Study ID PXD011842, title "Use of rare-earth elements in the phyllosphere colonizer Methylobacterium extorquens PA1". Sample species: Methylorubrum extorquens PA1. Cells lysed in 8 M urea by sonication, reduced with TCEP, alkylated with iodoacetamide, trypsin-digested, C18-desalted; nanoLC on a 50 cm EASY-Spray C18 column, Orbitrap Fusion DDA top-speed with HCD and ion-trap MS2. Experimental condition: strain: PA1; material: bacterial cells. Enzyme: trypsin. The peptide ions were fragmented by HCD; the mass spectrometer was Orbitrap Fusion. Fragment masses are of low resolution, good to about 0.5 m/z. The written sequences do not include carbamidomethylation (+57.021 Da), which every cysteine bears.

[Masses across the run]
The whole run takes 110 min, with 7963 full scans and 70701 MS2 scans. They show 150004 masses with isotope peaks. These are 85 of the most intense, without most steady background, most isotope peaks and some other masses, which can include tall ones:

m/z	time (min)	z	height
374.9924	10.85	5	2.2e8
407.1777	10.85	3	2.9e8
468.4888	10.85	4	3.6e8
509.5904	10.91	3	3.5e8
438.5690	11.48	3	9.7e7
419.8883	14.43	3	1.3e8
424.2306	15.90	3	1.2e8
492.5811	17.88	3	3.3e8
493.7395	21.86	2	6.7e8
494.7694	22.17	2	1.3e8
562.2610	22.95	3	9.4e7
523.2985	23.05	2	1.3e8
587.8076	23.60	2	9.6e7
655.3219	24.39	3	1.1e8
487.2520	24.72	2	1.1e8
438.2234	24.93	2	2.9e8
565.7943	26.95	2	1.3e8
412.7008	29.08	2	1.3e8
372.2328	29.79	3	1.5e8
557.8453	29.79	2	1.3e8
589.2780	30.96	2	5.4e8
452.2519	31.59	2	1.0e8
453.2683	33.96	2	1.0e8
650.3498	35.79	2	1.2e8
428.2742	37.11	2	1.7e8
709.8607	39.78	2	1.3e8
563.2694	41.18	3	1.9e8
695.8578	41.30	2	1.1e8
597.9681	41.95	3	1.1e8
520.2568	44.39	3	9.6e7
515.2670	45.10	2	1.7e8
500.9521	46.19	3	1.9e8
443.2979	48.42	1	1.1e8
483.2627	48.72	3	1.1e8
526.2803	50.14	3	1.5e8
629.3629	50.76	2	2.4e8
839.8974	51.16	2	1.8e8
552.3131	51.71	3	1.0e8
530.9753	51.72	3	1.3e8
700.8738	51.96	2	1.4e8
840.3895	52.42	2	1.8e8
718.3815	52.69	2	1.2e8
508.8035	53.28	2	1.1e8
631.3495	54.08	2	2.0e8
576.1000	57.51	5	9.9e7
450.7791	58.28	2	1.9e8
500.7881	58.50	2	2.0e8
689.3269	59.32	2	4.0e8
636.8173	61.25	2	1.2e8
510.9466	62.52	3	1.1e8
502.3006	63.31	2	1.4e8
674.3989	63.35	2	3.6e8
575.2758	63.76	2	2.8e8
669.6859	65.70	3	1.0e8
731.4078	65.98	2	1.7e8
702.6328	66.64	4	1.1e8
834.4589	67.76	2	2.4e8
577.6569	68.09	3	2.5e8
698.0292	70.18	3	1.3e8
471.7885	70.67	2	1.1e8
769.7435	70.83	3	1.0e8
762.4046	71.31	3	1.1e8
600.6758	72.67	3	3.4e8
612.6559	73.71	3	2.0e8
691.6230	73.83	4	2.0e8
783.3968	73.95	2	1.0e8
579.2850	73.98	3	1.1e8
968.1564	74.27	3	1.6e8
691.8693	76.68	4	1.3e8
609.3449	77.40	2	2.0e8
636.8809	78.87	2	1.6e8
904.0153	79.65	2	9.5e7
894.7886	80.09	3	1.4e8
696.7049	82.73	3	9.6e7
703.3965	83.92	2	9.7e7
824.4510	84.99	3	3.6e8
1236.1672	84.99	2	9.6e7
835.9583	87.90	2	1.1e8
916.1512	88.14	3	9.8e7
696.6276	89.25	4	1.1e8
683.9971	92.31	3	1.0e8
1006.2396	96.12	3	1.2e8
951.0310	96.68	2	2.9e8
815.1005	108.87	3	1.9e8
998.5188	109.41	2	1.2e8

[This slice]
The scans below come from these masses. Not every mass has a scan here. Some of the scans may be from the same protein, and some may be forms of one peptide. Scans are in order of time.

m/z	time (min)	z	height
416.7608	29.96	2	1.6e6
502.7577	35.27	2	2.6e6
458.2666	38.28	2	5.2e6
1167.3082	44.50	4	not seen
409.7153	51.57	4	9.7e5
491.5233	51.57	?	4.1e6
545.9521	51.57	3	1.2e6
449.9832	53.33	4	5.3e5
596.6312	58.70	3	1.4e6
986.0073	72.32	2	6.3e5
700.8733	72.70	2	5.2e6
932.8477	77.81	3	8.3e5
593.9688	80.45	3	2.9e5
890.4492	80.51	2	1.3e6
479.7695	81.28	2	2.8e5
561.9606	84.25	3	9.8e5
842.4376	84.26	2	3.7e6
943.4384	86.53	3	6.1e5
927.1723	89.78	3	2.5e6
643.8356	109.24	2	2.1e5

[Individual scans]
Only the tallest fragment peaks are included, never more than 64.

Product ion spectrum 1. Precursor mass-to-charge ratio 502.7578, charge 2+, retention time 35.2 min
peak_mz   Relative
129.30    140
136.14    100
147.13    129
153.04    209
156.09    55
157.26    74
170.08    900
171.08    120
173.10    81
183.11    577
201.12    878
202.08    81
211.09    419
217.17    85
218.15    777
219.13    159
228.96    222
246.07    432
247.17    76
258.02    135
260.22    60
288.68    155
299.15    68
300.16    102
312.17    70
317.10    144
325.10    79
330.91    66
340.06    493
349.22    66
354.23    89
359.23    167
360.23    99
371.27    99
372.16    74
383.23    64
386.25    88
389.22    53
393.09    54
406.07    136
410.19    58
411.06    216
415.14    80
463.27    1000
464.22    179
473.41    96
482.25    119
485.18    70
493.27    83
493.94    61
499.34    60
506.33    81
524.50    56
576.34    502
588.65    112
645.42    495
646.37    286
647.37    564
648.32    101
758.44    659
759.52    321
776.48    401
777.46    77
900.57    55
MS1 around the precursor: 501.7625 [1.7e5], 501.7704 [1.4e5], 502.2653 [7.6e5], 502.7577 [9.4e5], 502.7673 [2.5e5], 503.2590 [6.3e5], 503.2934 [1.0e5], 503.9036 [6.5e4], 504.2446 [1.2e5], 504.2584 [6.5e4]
Assignments:
y1 +K: 147.13
y2 +A: 218.15
y3 +M: 349.22
y5 +GG: 463.27
y6 +L: 576.34
y6^2: 288.68
y7 +A: 647.37
y8 +E: 776.48
y4-NH3: 389.22
b2-H2O: 211.09
a2: 201.12
parent-H2O^2: 493.94
y5 isotope: 464.22
y7 isotope: 648.32
y8 isotope: 777.46
Best hit: EVEALGGMAK (99%)
Protein: Methylmalonyl-CoA mutase (Q84FZ1, Methylorubrum extorquens)

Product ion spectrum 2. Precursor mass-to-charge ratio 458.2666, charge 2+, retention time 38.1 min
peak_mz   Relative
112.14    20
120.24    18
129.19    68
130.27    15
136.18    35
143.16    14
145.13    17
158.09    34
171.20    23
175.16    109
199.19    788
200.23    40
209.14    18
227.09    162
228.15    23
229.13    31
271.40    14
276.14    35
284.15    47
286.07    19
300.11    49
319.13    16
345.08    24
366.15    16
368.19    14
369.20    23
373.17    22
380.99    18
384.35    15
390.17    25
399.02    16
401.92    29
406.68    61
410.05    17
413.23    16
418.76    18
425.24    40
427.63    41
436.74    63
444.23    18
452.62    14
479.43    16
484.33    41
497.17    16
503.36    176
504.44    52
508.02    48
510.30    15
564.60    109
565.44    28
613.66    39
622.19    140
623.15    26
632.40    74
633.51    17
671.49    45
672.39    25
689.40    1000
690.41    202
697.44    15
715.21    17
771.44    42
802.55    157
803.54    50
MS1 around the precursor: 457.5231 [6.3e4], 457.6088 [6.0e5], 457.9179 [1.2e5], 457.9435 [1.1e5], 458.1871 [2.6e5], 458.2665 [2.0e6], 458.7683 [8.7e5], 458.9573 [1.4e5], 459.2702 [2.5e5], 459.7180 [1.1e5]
Assignments:
y1 +R: 175.16
y2 +T: 276.14
y3 +N: 390.17
y4 +L: 503.36
y5 +E: 632.40
y6 +G: 689.40
y7 +L: 802.55
y7^2: 401.92
b2 +LL: 227.09
b3 +G: 284.15
y1-NH3: 158.09
y3-NH3: 373.17
a2: 199.19
y4 isotope: 504.44
y5 isotope: 633.51
y6 isotope: 690.41
y7 isotope: 803.54
Best hit: LLGELNTR (99%)
Protein: Methylmalonyl-CoA mutase (Q84FZ1, Methylorubrum extorquens)

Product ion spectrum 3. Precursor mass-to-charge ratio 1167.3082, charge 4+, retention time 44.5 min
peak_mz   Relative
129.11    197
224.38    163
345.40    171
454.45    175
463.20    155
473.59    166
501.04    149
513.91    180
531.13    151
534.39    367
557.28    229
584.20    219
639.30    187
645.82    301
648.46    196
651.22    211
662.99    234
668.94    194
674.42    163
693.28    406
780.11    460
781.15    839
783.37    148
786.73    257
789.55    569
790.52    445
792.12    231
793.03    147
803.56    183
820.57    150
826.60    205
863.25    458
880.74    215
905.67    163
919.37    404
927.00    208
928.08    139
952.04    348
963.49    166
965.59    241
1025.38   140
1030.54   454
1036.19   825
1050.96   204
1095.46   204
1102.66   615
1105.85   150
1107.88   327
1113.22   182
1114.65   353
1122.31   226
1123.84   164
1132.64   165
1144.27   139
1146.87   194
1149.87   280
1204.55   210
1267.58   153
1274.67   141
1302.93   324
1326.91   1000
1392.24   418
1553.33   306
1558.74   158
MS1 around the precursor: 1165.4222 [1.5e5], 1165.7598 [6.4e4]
Assignments: none
Best hit: not identified

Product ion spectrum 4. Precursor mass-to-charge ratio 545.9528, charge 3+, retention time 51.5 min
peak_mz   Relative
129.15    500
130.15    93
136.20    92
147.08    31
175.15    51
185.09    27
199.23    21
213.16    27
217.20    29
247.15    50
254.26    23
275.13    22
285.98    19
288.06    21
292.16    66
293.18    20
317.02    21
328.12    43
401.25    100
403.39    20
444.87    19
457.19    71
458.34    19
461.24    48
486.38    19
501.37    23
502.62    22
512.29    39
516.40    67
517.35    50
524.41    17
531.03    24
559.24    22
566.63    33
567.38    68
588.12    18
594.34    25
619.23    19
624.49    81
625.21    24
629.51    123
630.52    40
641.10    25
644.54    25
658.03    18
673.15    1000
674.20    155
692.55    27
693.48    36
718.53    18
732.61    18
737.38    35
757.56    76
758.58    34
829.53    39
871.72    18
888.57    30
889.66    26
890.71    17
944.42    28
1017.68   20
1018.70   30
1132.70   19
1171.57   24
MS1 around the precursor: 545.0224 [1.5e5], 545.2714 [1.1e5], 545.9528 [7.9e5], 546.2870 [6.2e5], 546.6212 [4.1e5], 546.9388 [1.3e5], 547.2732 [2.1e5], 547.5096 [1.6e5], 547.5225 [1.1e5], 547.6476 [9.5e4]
Assignments:
y1 +R: 175.15
y3 +LL: 401.25
y4 +D: 516.40
y5 +I: 629.51
y6 +K: 757.56
y7 +M: 888.57
y8 +E: 1017.68
y9 +D: 1132.70
y10^2 +D: 624.49
y11^2 +P: 673.15
b2 +YK: 292.16
immonium Y: 136.20
y5 isotope: 630.52
y6 isotope: 758.58
Best hit: YKPDDEMKIDLLR (99%)
Protein: Methylmalonyl-CoA mutase (Q84FZ1, Methylorubrum extorquens)

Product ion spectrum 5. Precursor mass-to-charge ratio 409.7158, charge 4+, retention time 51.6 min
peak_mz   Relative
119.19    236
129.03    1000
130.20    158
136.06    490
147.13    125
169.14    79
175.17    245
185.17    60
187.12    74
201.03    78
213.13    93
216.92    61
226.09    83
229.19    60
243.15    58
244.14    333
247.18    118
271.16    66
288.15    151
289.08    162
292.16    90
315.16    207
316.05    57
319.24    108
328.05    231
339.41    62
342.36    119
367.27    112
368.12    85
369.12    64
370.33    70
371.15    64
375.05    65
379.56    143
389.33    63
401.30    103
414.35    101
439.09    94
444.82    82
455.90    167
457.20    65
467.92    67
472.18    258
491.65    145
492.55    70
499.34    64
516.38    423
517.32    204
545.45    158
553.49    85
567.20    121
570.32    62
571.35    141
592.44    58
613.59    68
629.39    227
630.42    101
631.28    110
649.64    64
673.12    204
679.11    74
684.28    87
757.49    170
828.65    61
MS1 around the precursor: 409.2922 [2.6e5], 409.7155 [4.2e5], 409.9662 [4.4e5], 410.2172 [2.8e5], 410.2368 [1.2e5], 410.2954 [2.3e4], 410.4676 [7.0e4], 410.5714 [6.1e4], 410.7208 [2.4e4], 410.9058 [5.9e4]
The same neutral mass as scan 4, at another charge and at about the same time. The peaks in common include that scan's b2, y1, y3, y4, y5, y6 and y11^2.
Assignments:
y1 +R: 175.17
y2 +L: 288.15
y3 +L: 401.30
y4 +D: 516.38
y5 +I: 629.39
y5^2: 315.16
y6 +K: 757.49
y6^2: 379.56
y7^2 +M: 444.82
y11^2: 673.12
b2 +YK: 292.16
b3 +P: 389.33
y2-NH3: 271.16
y4-NH3: 499.34
y6-H2O^2: 370.33
immonium Y: 136.06
y5 isotope: 630.42
Best hit: YKPDDEMKIDLLR (99%)
Protein: Methylmalonyl-CoA mutase (Q84FZ1, Methylorubrum extorquens)

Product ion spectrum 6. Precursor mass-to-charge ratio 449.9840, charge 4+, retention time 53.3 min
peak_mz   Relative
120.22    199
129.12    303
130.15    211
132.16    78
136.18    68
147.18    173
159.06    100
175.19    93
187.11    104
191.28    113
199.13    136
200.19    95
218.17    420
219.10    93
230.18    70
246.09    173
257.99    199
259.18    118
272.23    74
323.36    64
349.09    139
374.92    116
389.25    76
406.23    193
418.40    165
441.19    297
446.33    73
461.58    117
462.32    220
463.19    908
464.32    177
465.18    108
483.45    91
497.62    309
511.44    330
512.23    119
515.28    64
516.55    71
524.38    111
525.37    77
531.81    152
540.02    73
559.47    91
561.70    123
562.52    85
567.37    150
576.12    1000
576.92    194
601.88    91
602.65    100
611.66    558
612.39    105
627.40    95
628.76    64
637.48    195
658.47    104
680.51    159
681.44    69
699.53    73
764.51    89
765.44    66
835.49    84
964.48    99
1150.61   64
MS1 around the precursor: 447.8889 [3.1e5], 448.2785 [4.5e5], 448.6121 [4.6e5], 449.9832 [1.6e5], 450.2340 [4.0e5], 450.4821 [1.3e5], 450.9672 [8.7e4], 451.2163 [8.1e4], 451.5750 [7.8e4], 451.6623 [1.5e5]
Against scan 1, this peptide measures about 792.41 Da heavier. The peaks in common include scan 1's y1, y2, y3 and y5.
Assignments:
y1 +K: 147.18
y2 +A: 218.17
y3 +M: 349.09
y3^2: 175.19
y4 +G: 406.23
y5 +G: 463.19
b2 +AW: 257.99
b4 +EH: 524.38
b8^2: 511.44
b9 +E: 1150.61
b10^2 +A: 611.66
y1-H2O: 129.12
y5-NH3: 446.33
a2: 230.18
y12^2 or b5: 637.48
immonium W: 159.06
y5 isotope: 464.32
Best hit: AWEHIREVEALGGMAK (99%)
Protein: Methylmalonyl-CoA mutase (Q84FZ1, Methylorubrum extorquens)

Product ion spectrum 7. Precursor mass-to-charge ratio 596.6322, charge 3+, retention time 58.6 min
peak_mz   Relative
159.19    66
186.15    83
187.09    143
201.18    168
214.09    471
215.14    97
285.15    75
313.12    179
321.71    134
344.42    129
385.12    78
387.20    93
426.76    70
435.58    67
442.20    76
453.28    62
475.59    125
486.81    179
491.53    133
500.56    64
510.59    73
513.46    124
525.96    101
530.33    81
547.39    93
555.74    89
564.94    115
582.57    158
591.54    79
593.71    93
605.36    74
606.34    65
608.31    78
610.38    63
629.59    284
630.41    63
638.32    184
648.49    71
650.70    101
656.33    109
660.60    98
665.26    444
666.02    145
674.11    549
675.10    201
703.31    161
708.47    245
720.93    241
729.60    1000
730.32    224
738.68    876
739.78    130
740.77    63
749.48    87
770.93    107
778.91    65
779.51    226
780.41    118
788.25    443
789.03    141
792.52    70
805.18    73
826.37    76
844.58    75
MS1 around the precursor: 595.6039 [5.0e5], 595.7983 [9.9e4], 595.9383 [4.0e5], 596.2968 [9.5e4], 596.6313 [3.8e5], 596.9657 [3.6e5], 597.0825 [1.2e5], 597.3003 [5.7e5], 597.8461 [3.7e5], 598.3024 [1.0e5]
Assignments:
y9^2: 564.94
y10^2 +F: 638.32
y11^2 +A: 674.11
y12^2 +E: 738.68
y13^2 +V: 788.25
y14^2 +L: 844.58
b2 +(+43.01)-GL: 214.09
b3 +V: 313.12
b4 +E: 442.20
y7-H2O^2: 426.76
y13-H2O^2: 778.91
b11-H2O^2: 593.71
a2: 186.15
a3: 285.15
Best hit: (+43.01)-GLVEAFEENDGRRPR (85%)
Protein: Methylmalonyl-CoA mutase (Q84FZ1, Methylorubrum extorquens)

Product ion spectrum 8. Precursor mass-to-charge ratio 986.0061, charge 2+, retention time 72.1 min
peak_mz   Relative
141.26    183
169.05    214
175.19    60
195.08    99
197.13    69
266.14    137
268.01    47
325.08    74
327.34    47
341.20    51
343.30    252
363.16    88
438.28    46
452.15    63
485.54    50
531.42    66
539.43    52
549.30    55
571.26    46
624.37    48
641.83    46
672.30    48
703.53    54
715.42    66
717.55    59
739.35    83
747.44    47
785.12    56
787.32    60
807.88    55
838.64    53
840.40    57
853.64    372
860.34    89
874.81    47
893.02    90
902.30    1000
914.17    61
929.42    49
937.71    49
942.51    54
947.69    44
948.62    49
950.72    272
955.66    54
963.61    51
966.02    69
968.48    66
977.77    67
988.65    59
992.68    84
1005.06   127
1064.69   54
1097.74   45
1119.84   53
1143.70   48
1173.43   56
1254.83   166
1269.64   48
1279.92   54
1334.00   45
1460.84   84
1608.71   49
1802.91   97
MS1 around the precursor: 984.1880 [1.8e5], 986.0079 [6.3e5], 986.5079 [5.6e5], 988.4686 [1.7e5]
Assignments:
y3 +PVK: 343.30
y7: 739.35
y8 +T: 840.40
y11 +PWM: 1254.83
y15: 1608.71
y16^2 +P: 853.64
y17 +P: 1802.91
y17^2: 902.30
y18^2 +P: 950.72
b2 +AP: 169.05
b3 +P: 266.14
b4 +P: 363.16
b6 +PA: 531.42
b8 +GE: 717.55
y3-H2O: 325.08
y4-H2O: 438.28
y6-H2O: 624.37
y17-H2O^2: 893.02
a2: 141.26
Best hit: APPPPAGEPWMTPEGIPVK (99%)
Protein: Methylmalonyl-CoA mutase (Q84FZ1, Methylorubrum extorquens)

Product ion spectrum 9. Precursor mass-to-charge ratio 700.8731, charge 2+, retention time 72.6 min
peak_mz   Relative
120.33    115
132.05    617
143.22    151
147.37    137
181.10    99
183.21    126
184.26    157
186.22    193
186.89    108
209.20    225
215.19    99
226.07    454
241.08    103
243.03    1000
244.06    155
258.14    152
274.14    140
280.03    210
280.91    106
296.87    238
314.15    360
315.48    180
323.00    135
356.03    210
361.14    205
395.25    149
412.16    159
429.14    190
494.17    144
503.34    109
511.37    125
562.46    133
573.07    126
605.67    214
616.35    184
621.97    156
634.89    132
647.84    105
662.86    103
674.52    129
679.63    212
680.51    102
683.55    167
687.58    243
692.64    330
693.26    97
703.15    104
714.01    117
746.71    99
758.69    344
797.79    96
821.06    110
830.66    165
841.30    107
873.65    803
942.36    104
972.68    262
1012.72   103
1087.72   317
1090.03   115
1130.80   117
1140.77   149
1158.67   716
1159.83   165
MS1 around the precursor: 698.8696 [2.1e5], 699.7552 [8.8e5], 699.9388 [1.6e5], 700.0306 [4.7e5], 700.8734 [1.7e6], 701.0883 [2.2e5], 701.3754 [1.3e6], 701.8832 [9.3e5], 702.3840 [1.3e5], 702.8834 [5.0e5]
Assignments:
y1 +K: 147.37
y3 +LT: 361.14
y5 +AA: 503.34
y6 +L: 616.35
y7 +A: 687.58
y8 +A: 758.69
y9 +D: 873.65
y10 +V: 972.68
y11 +D: 1087.72
y12 +A: 1158.67
b2 +NQ: 243.03
b3 +A: 314.15
b4 +D: 429.14
b2-NH3: 226.07
b4-NH3: 412.16
b5-NH3: 511.37
a2: 215.19
y12 isotope: 1159.83
Best hit: NQADVDAALAALTK (99%)
Protein: Methylmalonyl-CoA mutase (Q84FZ1, Methylorubrum extorquens)

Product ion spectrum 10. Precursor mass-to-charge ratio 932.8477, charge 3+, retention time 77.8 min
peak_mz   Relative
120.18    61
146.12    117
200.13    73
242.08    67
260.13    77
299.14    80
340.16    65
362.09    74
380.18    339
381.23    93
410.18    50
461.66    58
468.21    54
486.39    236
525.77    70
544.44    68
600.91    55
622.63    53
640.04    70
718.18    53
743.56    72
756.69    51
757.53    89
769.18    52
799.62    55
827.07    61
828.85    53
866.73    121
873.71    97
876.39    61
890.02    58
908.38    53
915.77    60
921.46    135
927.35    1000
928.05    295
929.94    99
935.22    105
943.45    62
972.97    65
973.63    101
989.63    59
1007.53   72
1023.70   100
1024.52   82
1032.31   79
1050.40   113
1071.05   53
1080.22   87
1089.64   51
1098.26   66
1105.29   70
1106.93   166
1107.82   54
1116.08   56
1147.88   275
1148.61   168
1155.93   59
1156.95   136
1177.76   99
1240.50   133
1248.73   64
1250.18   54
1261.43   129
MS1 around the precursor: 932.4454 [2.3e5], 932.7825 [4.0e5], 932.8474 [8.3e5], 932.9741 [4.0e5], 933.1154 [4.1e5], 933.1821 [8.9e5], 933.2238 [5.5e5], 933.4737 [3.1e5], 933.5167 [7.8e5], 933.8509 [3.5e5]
Assignments:
y2 +LK: 260.13
y4 +PE: 486.39
y7 +TLV: 799.62
y11: 1177.76
y12 +A: 1248.73
y25^3: 866.73
b2 +QA: 200.13
b3 +V: 299.14
b21^2: 1050.40
y10-NH3: 1089.64
b4-H2O: 410.18
b8-NH3: 876.39
b22^2 or y10: 1106.93
Best hit: QAVENDVHIVGVSSLAAGHLTLVPELK (99%)
Protein: Methylmalonyl-CoA mutase (Q84FZ1, Methylorubrum extorquens)

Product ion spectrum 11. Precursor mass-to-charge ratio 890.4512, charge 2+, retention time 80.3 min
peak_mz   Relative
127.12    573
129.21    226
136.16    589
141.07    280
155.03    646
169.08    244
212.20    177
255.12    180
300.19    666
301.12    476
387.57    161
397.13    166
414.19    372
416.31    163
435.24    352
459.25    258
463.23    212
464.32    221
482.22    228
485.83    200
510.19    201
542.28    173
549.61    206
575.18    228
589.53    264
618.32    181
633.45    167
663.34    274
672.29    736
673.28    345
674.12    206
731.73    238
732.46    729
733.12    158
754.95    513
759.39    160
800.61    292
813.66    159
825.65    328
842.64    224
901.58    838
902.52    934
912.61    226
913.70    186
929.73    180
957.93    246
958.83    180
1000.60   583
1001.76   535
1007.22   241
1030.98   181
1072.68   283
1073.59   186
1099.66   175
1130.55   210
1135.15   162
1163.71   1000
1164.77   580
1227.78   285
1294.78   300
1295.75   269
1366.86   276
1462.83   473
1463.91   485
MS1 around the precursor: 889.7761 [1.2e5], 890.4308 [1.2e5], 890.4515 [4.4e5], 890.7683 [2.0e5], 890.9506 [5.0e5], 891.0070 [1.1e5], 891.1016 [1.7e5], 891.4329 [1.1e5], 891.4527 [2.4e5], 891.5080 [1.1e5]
Assignments:
y5: 672.29
y6 +Q: 800.61
y7 +T: 901.58
y8 +V: 1000.60
y9 +Y: 1163.71
y10 +M: 1294.78
y12 +PA: 1462.83
y13^2 +Y: 813.66
b2 +GP: 155.03
b3-H2O: 300.19
a2: 127.12
immonium Y: 136.16
y5 isotope: 673.28
y9 isotope: 1164.77
y10 isotope: 1295.75
y12 isotope: 1463.91
Best hit: GPYPAMYVTQPWTIR (99%)
Protein: Methylmalonyl-CoA mutase (Q84FZ1, Methylorubrum extorquens)

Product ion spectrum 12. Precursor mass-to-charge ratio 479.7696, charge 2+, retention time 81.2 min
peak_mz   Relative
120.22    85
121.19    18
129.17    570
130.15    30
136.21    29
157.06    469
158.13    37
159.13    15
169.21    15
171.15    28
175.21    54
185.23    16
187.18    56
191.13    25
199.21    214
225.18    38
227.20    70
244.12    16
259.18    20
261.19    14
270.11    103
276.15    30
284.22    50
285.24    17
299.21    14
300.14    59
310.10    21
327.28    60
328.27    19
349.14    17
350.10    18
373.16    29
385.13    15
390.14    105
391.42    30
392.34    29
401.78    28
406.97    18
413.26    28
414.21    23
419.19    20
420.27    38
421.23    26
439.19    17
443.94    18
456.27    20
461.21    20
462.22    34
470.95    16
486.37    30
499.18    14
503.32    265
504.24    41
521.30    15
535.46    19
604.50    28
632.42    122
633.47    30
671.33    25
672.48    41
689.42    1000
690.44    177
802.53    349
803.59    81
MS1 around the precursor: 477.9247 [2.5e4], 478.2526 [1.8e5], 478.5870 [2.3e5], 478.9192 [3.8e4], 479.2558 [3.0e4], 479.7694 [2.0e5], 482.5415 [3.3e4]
Relative to scan 2, the neutral mass is about 43.01 Da heavier. Recurring here: scan 2's y1, y2, y3, y4, y5, y6, y7 and y7^2. Shifted by that mass: scan 2's b2 to 270.11, b3 to 327.28.
Assignments:
y1 +R: 175.21
y2 +T: 276.15
y3 +N: 390.14
y4 +L: 503.32
y5 +E: 632.42
y6 +G: 689.42
y7 +L: 802.53
y7^2: 401.78
b1 +(+43.01)-L: 157.06
b2 +L: 270.11
b3 +G: 327.28
y3-NH3: 373.16
y4-NH3: 486.37
y6-H2O: 671.33
y6-NH3: 672.48
a1: 129.17
y4 isotope: 504.24
y5 isotope: 633.47
y6 isotope: 690.44
y7 isotope: 803.59
Best hit: (+43.01)-LLGELNTR (85%)
Protein: Methylmalonyl-CoA mutase (Q84FZ1, Methylorubrum extorquens)

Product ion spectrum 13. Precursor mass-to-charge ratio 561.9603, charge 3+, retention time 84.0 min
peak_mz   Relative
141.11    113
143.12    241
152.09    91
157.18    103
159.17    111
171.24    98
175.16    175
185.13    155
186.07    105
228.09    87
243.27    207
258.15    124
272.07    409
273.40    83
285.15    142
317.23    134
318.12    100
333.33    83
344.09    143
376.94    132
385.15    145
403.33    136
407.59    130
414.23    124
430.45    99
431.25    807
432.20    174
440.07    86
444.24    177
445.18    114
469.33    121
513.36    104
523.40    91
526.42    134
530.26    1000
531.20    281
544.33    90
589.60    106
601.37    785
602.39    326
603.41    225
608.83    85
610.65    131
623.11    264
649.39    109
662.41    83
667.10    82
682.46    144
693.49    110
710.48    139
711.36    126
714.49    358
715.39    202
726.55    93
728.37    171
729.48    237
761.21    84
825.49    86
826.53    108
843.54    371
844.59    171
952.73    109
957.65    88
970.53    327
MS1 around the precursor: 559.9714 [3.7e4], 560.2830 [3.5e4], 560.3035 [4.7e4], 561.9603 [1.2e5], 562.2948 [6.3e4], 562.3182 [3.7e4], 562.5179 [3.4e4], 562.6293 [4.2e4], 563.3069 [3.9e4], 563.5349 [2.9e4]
Assignments:
y1 +R: 175.16
y3 +AA: 317.23
y3^2: 159.17
y4 +N: 431.25
y5 +V: 530.26
y6 +A: 601.37
y7 +L: 714.49
y8 +E: 843.54
b2 +AA: 143.12
b3 +D: 258.15
b5 +GE: 444.24
b8 +GNL: 728.37
b10 +LE: 970.53
y1-H2O: 157.18
y4-NH3: 414.23
y5-NH3: 513.36
y8-NH3: 826.53
y4 isotope: 432.20
y5 isotope: 531.20
y6 isotope: 602.39
y7 isotope: 715.39
y8 isotope: 844.59
Best hit: AADGEGNLLELAVNAAR (99%)
Protein: Methylmalonyl-CoA mutase (Q84FZ1, Methylorubrum extorquens)

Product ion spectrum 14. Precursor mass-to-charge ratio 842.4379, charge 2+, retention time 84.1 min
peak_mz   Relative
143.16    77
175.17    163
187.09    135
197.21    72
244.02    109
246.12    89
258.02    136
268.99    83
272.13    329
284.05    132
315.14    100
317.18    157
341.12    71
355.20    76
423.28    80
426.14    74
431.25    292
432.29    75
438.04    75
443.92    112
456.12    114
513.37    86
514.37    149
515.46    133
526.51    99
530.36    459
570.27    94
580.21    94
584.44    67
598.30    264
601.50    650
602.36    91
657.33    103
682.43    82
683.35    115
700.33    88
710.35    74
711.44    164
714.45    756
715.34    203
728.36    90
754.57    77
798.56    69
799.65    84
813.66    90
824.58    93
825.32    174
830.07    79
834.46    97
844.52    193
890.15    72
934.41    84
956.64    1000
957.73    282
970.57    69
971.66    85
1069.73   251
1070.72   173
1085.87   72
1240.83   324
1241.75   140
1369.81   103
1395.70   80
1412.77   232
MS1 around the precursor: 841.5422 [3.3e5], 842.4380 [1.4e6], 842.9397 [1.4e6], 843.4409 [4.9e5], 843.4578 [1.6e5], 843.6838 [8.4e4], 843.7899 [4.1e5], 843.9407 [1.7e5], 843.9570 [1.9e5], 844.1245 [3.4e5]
The same neutral mass as scan 13, at another charge and at about the same time. The peaks in common include scan 13's b8, b10, y1, y3, y4, y5, y6 and y7.
Assignments:
y1 +R: 175.17
y2 +A: 246.12
y3 +A: 317.18
y4 +N: 431.25
y5 +V: 530.36
y6 +A: 601.50
y7 +L: 714.45
y9 +LE: 956.64
y10 +L: 1069.73
y12 +GN: 1240.83
y13 +E: 1369.81
b2 +AA: 143.16
b3 +D: 258.02
b4 +G: 315.14
b8: 728.36
b10 +LE: 970.57
y5-NH3: 513.37
y6-NH3: 584.44
y10-H2O^2: 526.51
b5-H2O: 426.14
b7-NH3: 598.30
b8-H2O: 710.35
b8-NH3: 711.44
a8: 700.33
y4 isotope: 432.29
y6 isotope: 602.36
y7 isotope: 715.34
y9 isotope: 957.73
y10 isotope: 1070.72
y12 isotope: 1241.75
Best hit: AADGEGNLLELAVNAAR (99%)
Protein: Methylmalonyl-CoA mutase (Q84FZ1, Methylorubrum extorquens)

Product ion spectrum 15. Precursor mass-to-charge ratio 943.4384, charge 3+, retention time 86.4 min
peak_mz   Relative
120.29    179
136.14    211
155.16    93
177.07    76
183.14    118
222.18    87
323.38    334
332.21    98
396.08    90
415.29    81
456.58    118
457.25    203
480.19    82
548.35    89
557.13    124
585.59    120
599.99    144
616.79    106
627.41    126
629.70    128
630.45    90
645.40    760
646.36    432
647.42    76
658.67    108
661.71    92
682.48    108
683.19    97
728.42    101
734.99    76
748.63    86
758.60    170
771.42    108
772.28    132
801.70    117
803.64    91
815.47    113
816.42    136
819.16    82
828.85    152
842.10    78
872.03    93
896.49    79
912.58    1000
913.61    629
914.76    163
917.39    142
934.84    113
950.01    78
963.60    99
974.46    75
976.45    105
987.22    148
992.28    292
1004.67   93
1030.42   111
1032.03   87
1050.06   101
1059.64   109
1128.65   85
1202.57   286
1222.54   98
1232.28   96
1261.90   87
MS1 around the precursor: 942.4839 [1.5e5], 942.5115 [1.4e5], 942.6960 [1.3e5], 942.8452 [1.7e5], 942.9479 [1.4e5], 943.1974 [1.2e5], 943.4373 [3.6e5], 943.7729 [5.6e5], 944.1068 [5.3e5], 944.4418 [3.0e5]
Assignments:
y4: 548.35
y5 +P: 645.40
y5^2: 323.38
y6 +L: 758.60
y7 +G: 815.47
y8 +P: 912.58
y9 +F: 1059.64
y11 +DS: 1261.90
y18^2: 1032.03
y21^2 +PED: 1202.57
b15^2: 842.10
y5-H2O: 627.41
y10-H2O: 1128.65
b17-H2O^2: 950.01
a2: 177.07
immonium F: 120.29
immonium Y: 136.14
y8 isotope: 913.61
Best hit: GFYGPEDREGCEGIDSFPGLPPYLR (90%)
Protein: Methylmalonyl-CoA mutase (Q84FZ1, Methylorubrum extorquens)

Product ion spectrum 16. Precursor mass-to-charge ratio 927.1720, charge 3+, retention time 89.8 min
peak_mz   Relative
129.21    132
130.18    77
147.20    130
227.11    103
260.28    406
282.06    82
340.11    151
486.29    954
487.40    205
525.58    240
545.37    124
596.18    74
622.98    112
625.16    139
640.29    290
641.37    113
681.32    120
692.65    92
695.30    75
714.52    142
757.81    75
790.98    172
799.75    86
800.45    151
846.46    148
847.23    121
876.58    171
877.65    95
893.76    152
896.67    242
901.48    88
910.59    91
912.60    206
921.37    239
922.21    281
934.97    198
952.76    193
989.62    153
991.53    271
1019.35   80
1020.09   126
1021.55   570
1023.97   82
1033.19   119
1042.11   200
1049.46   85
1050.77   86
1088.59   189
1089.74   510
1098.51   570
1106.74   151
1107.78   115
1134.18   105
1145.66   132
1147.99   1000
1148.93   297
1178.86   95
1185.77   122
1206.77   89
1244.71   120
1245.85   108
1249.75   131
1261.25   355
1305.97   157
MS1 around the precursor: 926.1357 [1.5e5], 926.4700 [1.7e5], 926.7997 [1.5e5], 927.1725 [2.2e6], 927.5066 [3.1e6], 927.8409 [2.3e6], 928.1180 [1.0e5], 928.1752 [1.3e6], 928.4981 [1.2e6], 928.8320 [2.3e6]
Against scan 10, the neutral mass is about 17.03 Da lighter. Shared peaks include that scan's y2 and y4. Shifted by that mass: scan 10's b3 to 282.06.
Assignments:
y1 +K: 147.20
y2 +L: 260.28
y4 +PE: 486.29
y8: 912.60
y9^2 +H: 525.58
y10 +G: 1106.74
y12^2 +AA: 625.16
y17^2: 846.46
y19^2 +IV: 952.76
y20^2 +H: 1021.55
y24^2: 1249.75
b3 +(-17.03)-QAV: 282.06
b6 +END: 640.29
b8 +VH: 876.58
b9 +I: 989.62
b10 +V: 1088.59
b11 +G: 1145.66
b12 +V: 1244.71
b12^2: 622.98
b22^2: 1098.51
b23^2 +V: 1147.99
y1-H2O: 129.21
y20^3 or y13^2: 681.32
parent-H2O^3: 921.37
y4 isotope: 487.40
b6 isotope: 641.37
b8 isotope: 877.65
y10 isotope: 1107.78
b12 isotope: 1245.85
Best hit: (-17.03)-QAVENDVHIVGVSSLAAGHLTLVPELK (99%)
Protein: Methylmalonyl-CoA mutase (Q84FZ1, Methylorubrum extorquens)

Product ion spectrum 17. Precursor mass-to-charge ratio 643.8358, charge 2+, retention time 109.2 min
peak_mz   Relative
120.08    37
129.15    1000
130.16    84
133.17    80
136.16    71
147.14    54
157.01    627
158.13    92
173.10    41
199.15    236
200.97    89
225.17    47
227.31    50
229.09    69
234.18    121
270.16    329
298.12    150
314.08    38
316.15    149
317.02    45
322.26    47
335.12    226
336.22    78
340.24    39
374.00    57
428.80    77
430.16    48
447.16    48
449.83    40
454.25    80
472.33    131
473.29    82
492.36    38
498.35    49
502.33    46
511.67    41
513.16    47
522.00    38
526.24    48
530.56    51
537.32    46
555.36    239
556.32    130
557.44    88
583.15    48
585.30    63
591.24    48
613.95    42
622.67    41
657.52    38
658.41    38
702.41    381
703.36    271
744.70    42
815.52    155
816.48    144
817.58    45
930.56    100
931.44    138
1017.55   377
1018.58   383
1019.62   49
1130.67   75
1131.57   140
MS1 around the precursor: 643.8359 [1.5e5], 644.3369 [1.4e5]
Assignments:
y1 +K: 147.14
y2 +S: 234.18
y3 +T: 335.12
y4 +Y: 498.35
y5 +G: 555.36
y6 +F: 702.41
y7 +I: 815.52
y8 +D: 930.56
y9 +S: 1017.55
y10 +I: 1130.67
b1 +(+43.01)-I: 157.01
b2 +I: 270.16
b4 +SD: 472.33
b5 +I: 585.30
y5-H2O: 537.32
b3-NH3: 340.24
b4-H2O: 454.25
a1: 129.15
immonium F: 120.08
immonium Y: 136.16
Best hit: (+43.01)-IISDIFGYTSK (90%)
Protein: Methylmalonyl-CoA mutase (Q84FZ1, Methylorubrum extorquens)

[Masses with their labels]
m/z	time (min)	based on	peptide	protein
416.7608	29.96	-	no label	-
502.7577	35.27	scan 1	EVEALGGMAK	Methylmalonyl-CoA mutase (Q84FZ1)
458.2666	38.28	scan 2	LLGELNTR	Methylmalonyl-CoA mutase (Q84FZ1)
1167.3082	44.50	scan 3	no label	-
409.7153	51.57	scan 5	YKPDDEMKIDLLR	Methylmalonyl-CoA mutase (Q84FZ1)
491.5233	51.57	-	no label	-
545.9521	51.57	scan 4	YKPDDEMKIDLLR	Methylmalonyl-CoA mutase (Q84FZ1)
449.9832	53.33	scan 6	AWEHIREVEALGGMAK	Methylmalonyl-CoA mutase (Q84FZ1)
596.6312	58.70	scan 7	(+43.01)-GLVEAFEENDGRRPR	Methylmalonyl-CoA mutase (Q84FZ1)
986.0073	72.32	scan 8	APPPPAGEPWMTPEGIPVK	Methylmalonyl-CoA mutase (Q84FZ1)
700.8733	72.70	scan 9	NQADVDAALAALTK	Methylmalonyl-CoA mutase (Q84FZ1)
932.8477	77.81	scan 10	QAVENDVHIVGVSSLAAGHLTLVPELK	Methylmalonyl-CoA mutase (Q84FZ1)
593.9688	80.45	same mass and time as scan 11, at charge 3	GPYPAMYVTQPWTIR	Methylmalonyl-CoA mutase (Q84FZ1)
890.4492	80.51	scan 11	GPYPAMYVTQPWTIR	Methylmalonyl-CoA mutase (Q84FZ1)
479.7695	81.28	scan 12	(+43.01)-LLGELNTR	Methylmalonyl-CoA mutase (Q84FZ1)
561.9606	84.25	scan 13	AADGEGNLLELAVNAAR	Methylmalonyl-CoA mutase (Q84FZ1)
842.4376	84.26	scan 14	AADGEGNLLELAVNAAR	Methylmalonyl-CoA mutase (Q84FZ1)
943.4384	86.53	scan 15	GFYGPEDREGCEGIDSFPGLPPYLR	Methylmalonyl-CoA mutase (Q84FZ1)
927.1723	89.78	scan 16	(-17.03)-QAVENDVHIVGVSSLAAGHLTLVPELK	Methylmalonyl-CoA mutase (Q84FZ1)
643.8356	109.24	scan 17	(+43.01)-IISDIFGYTSK	Methylmalonyl-CoA mutase (Q84FZ1)

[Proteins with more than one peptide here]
- Scans 1, 2, 4, 5, 6, 7, 8, 9, 10, 11, 12, 13, 14, 15, 16 and 17: 12 peptides of Methylmalonyl-CoA mutase (Q84FZ1, Methylorubrum extorquens). These scans cover residues 20-78, 211-221, 411-426, 461-473, 495-525, 571-585, 629-655 and 704-711 of its 721 residues.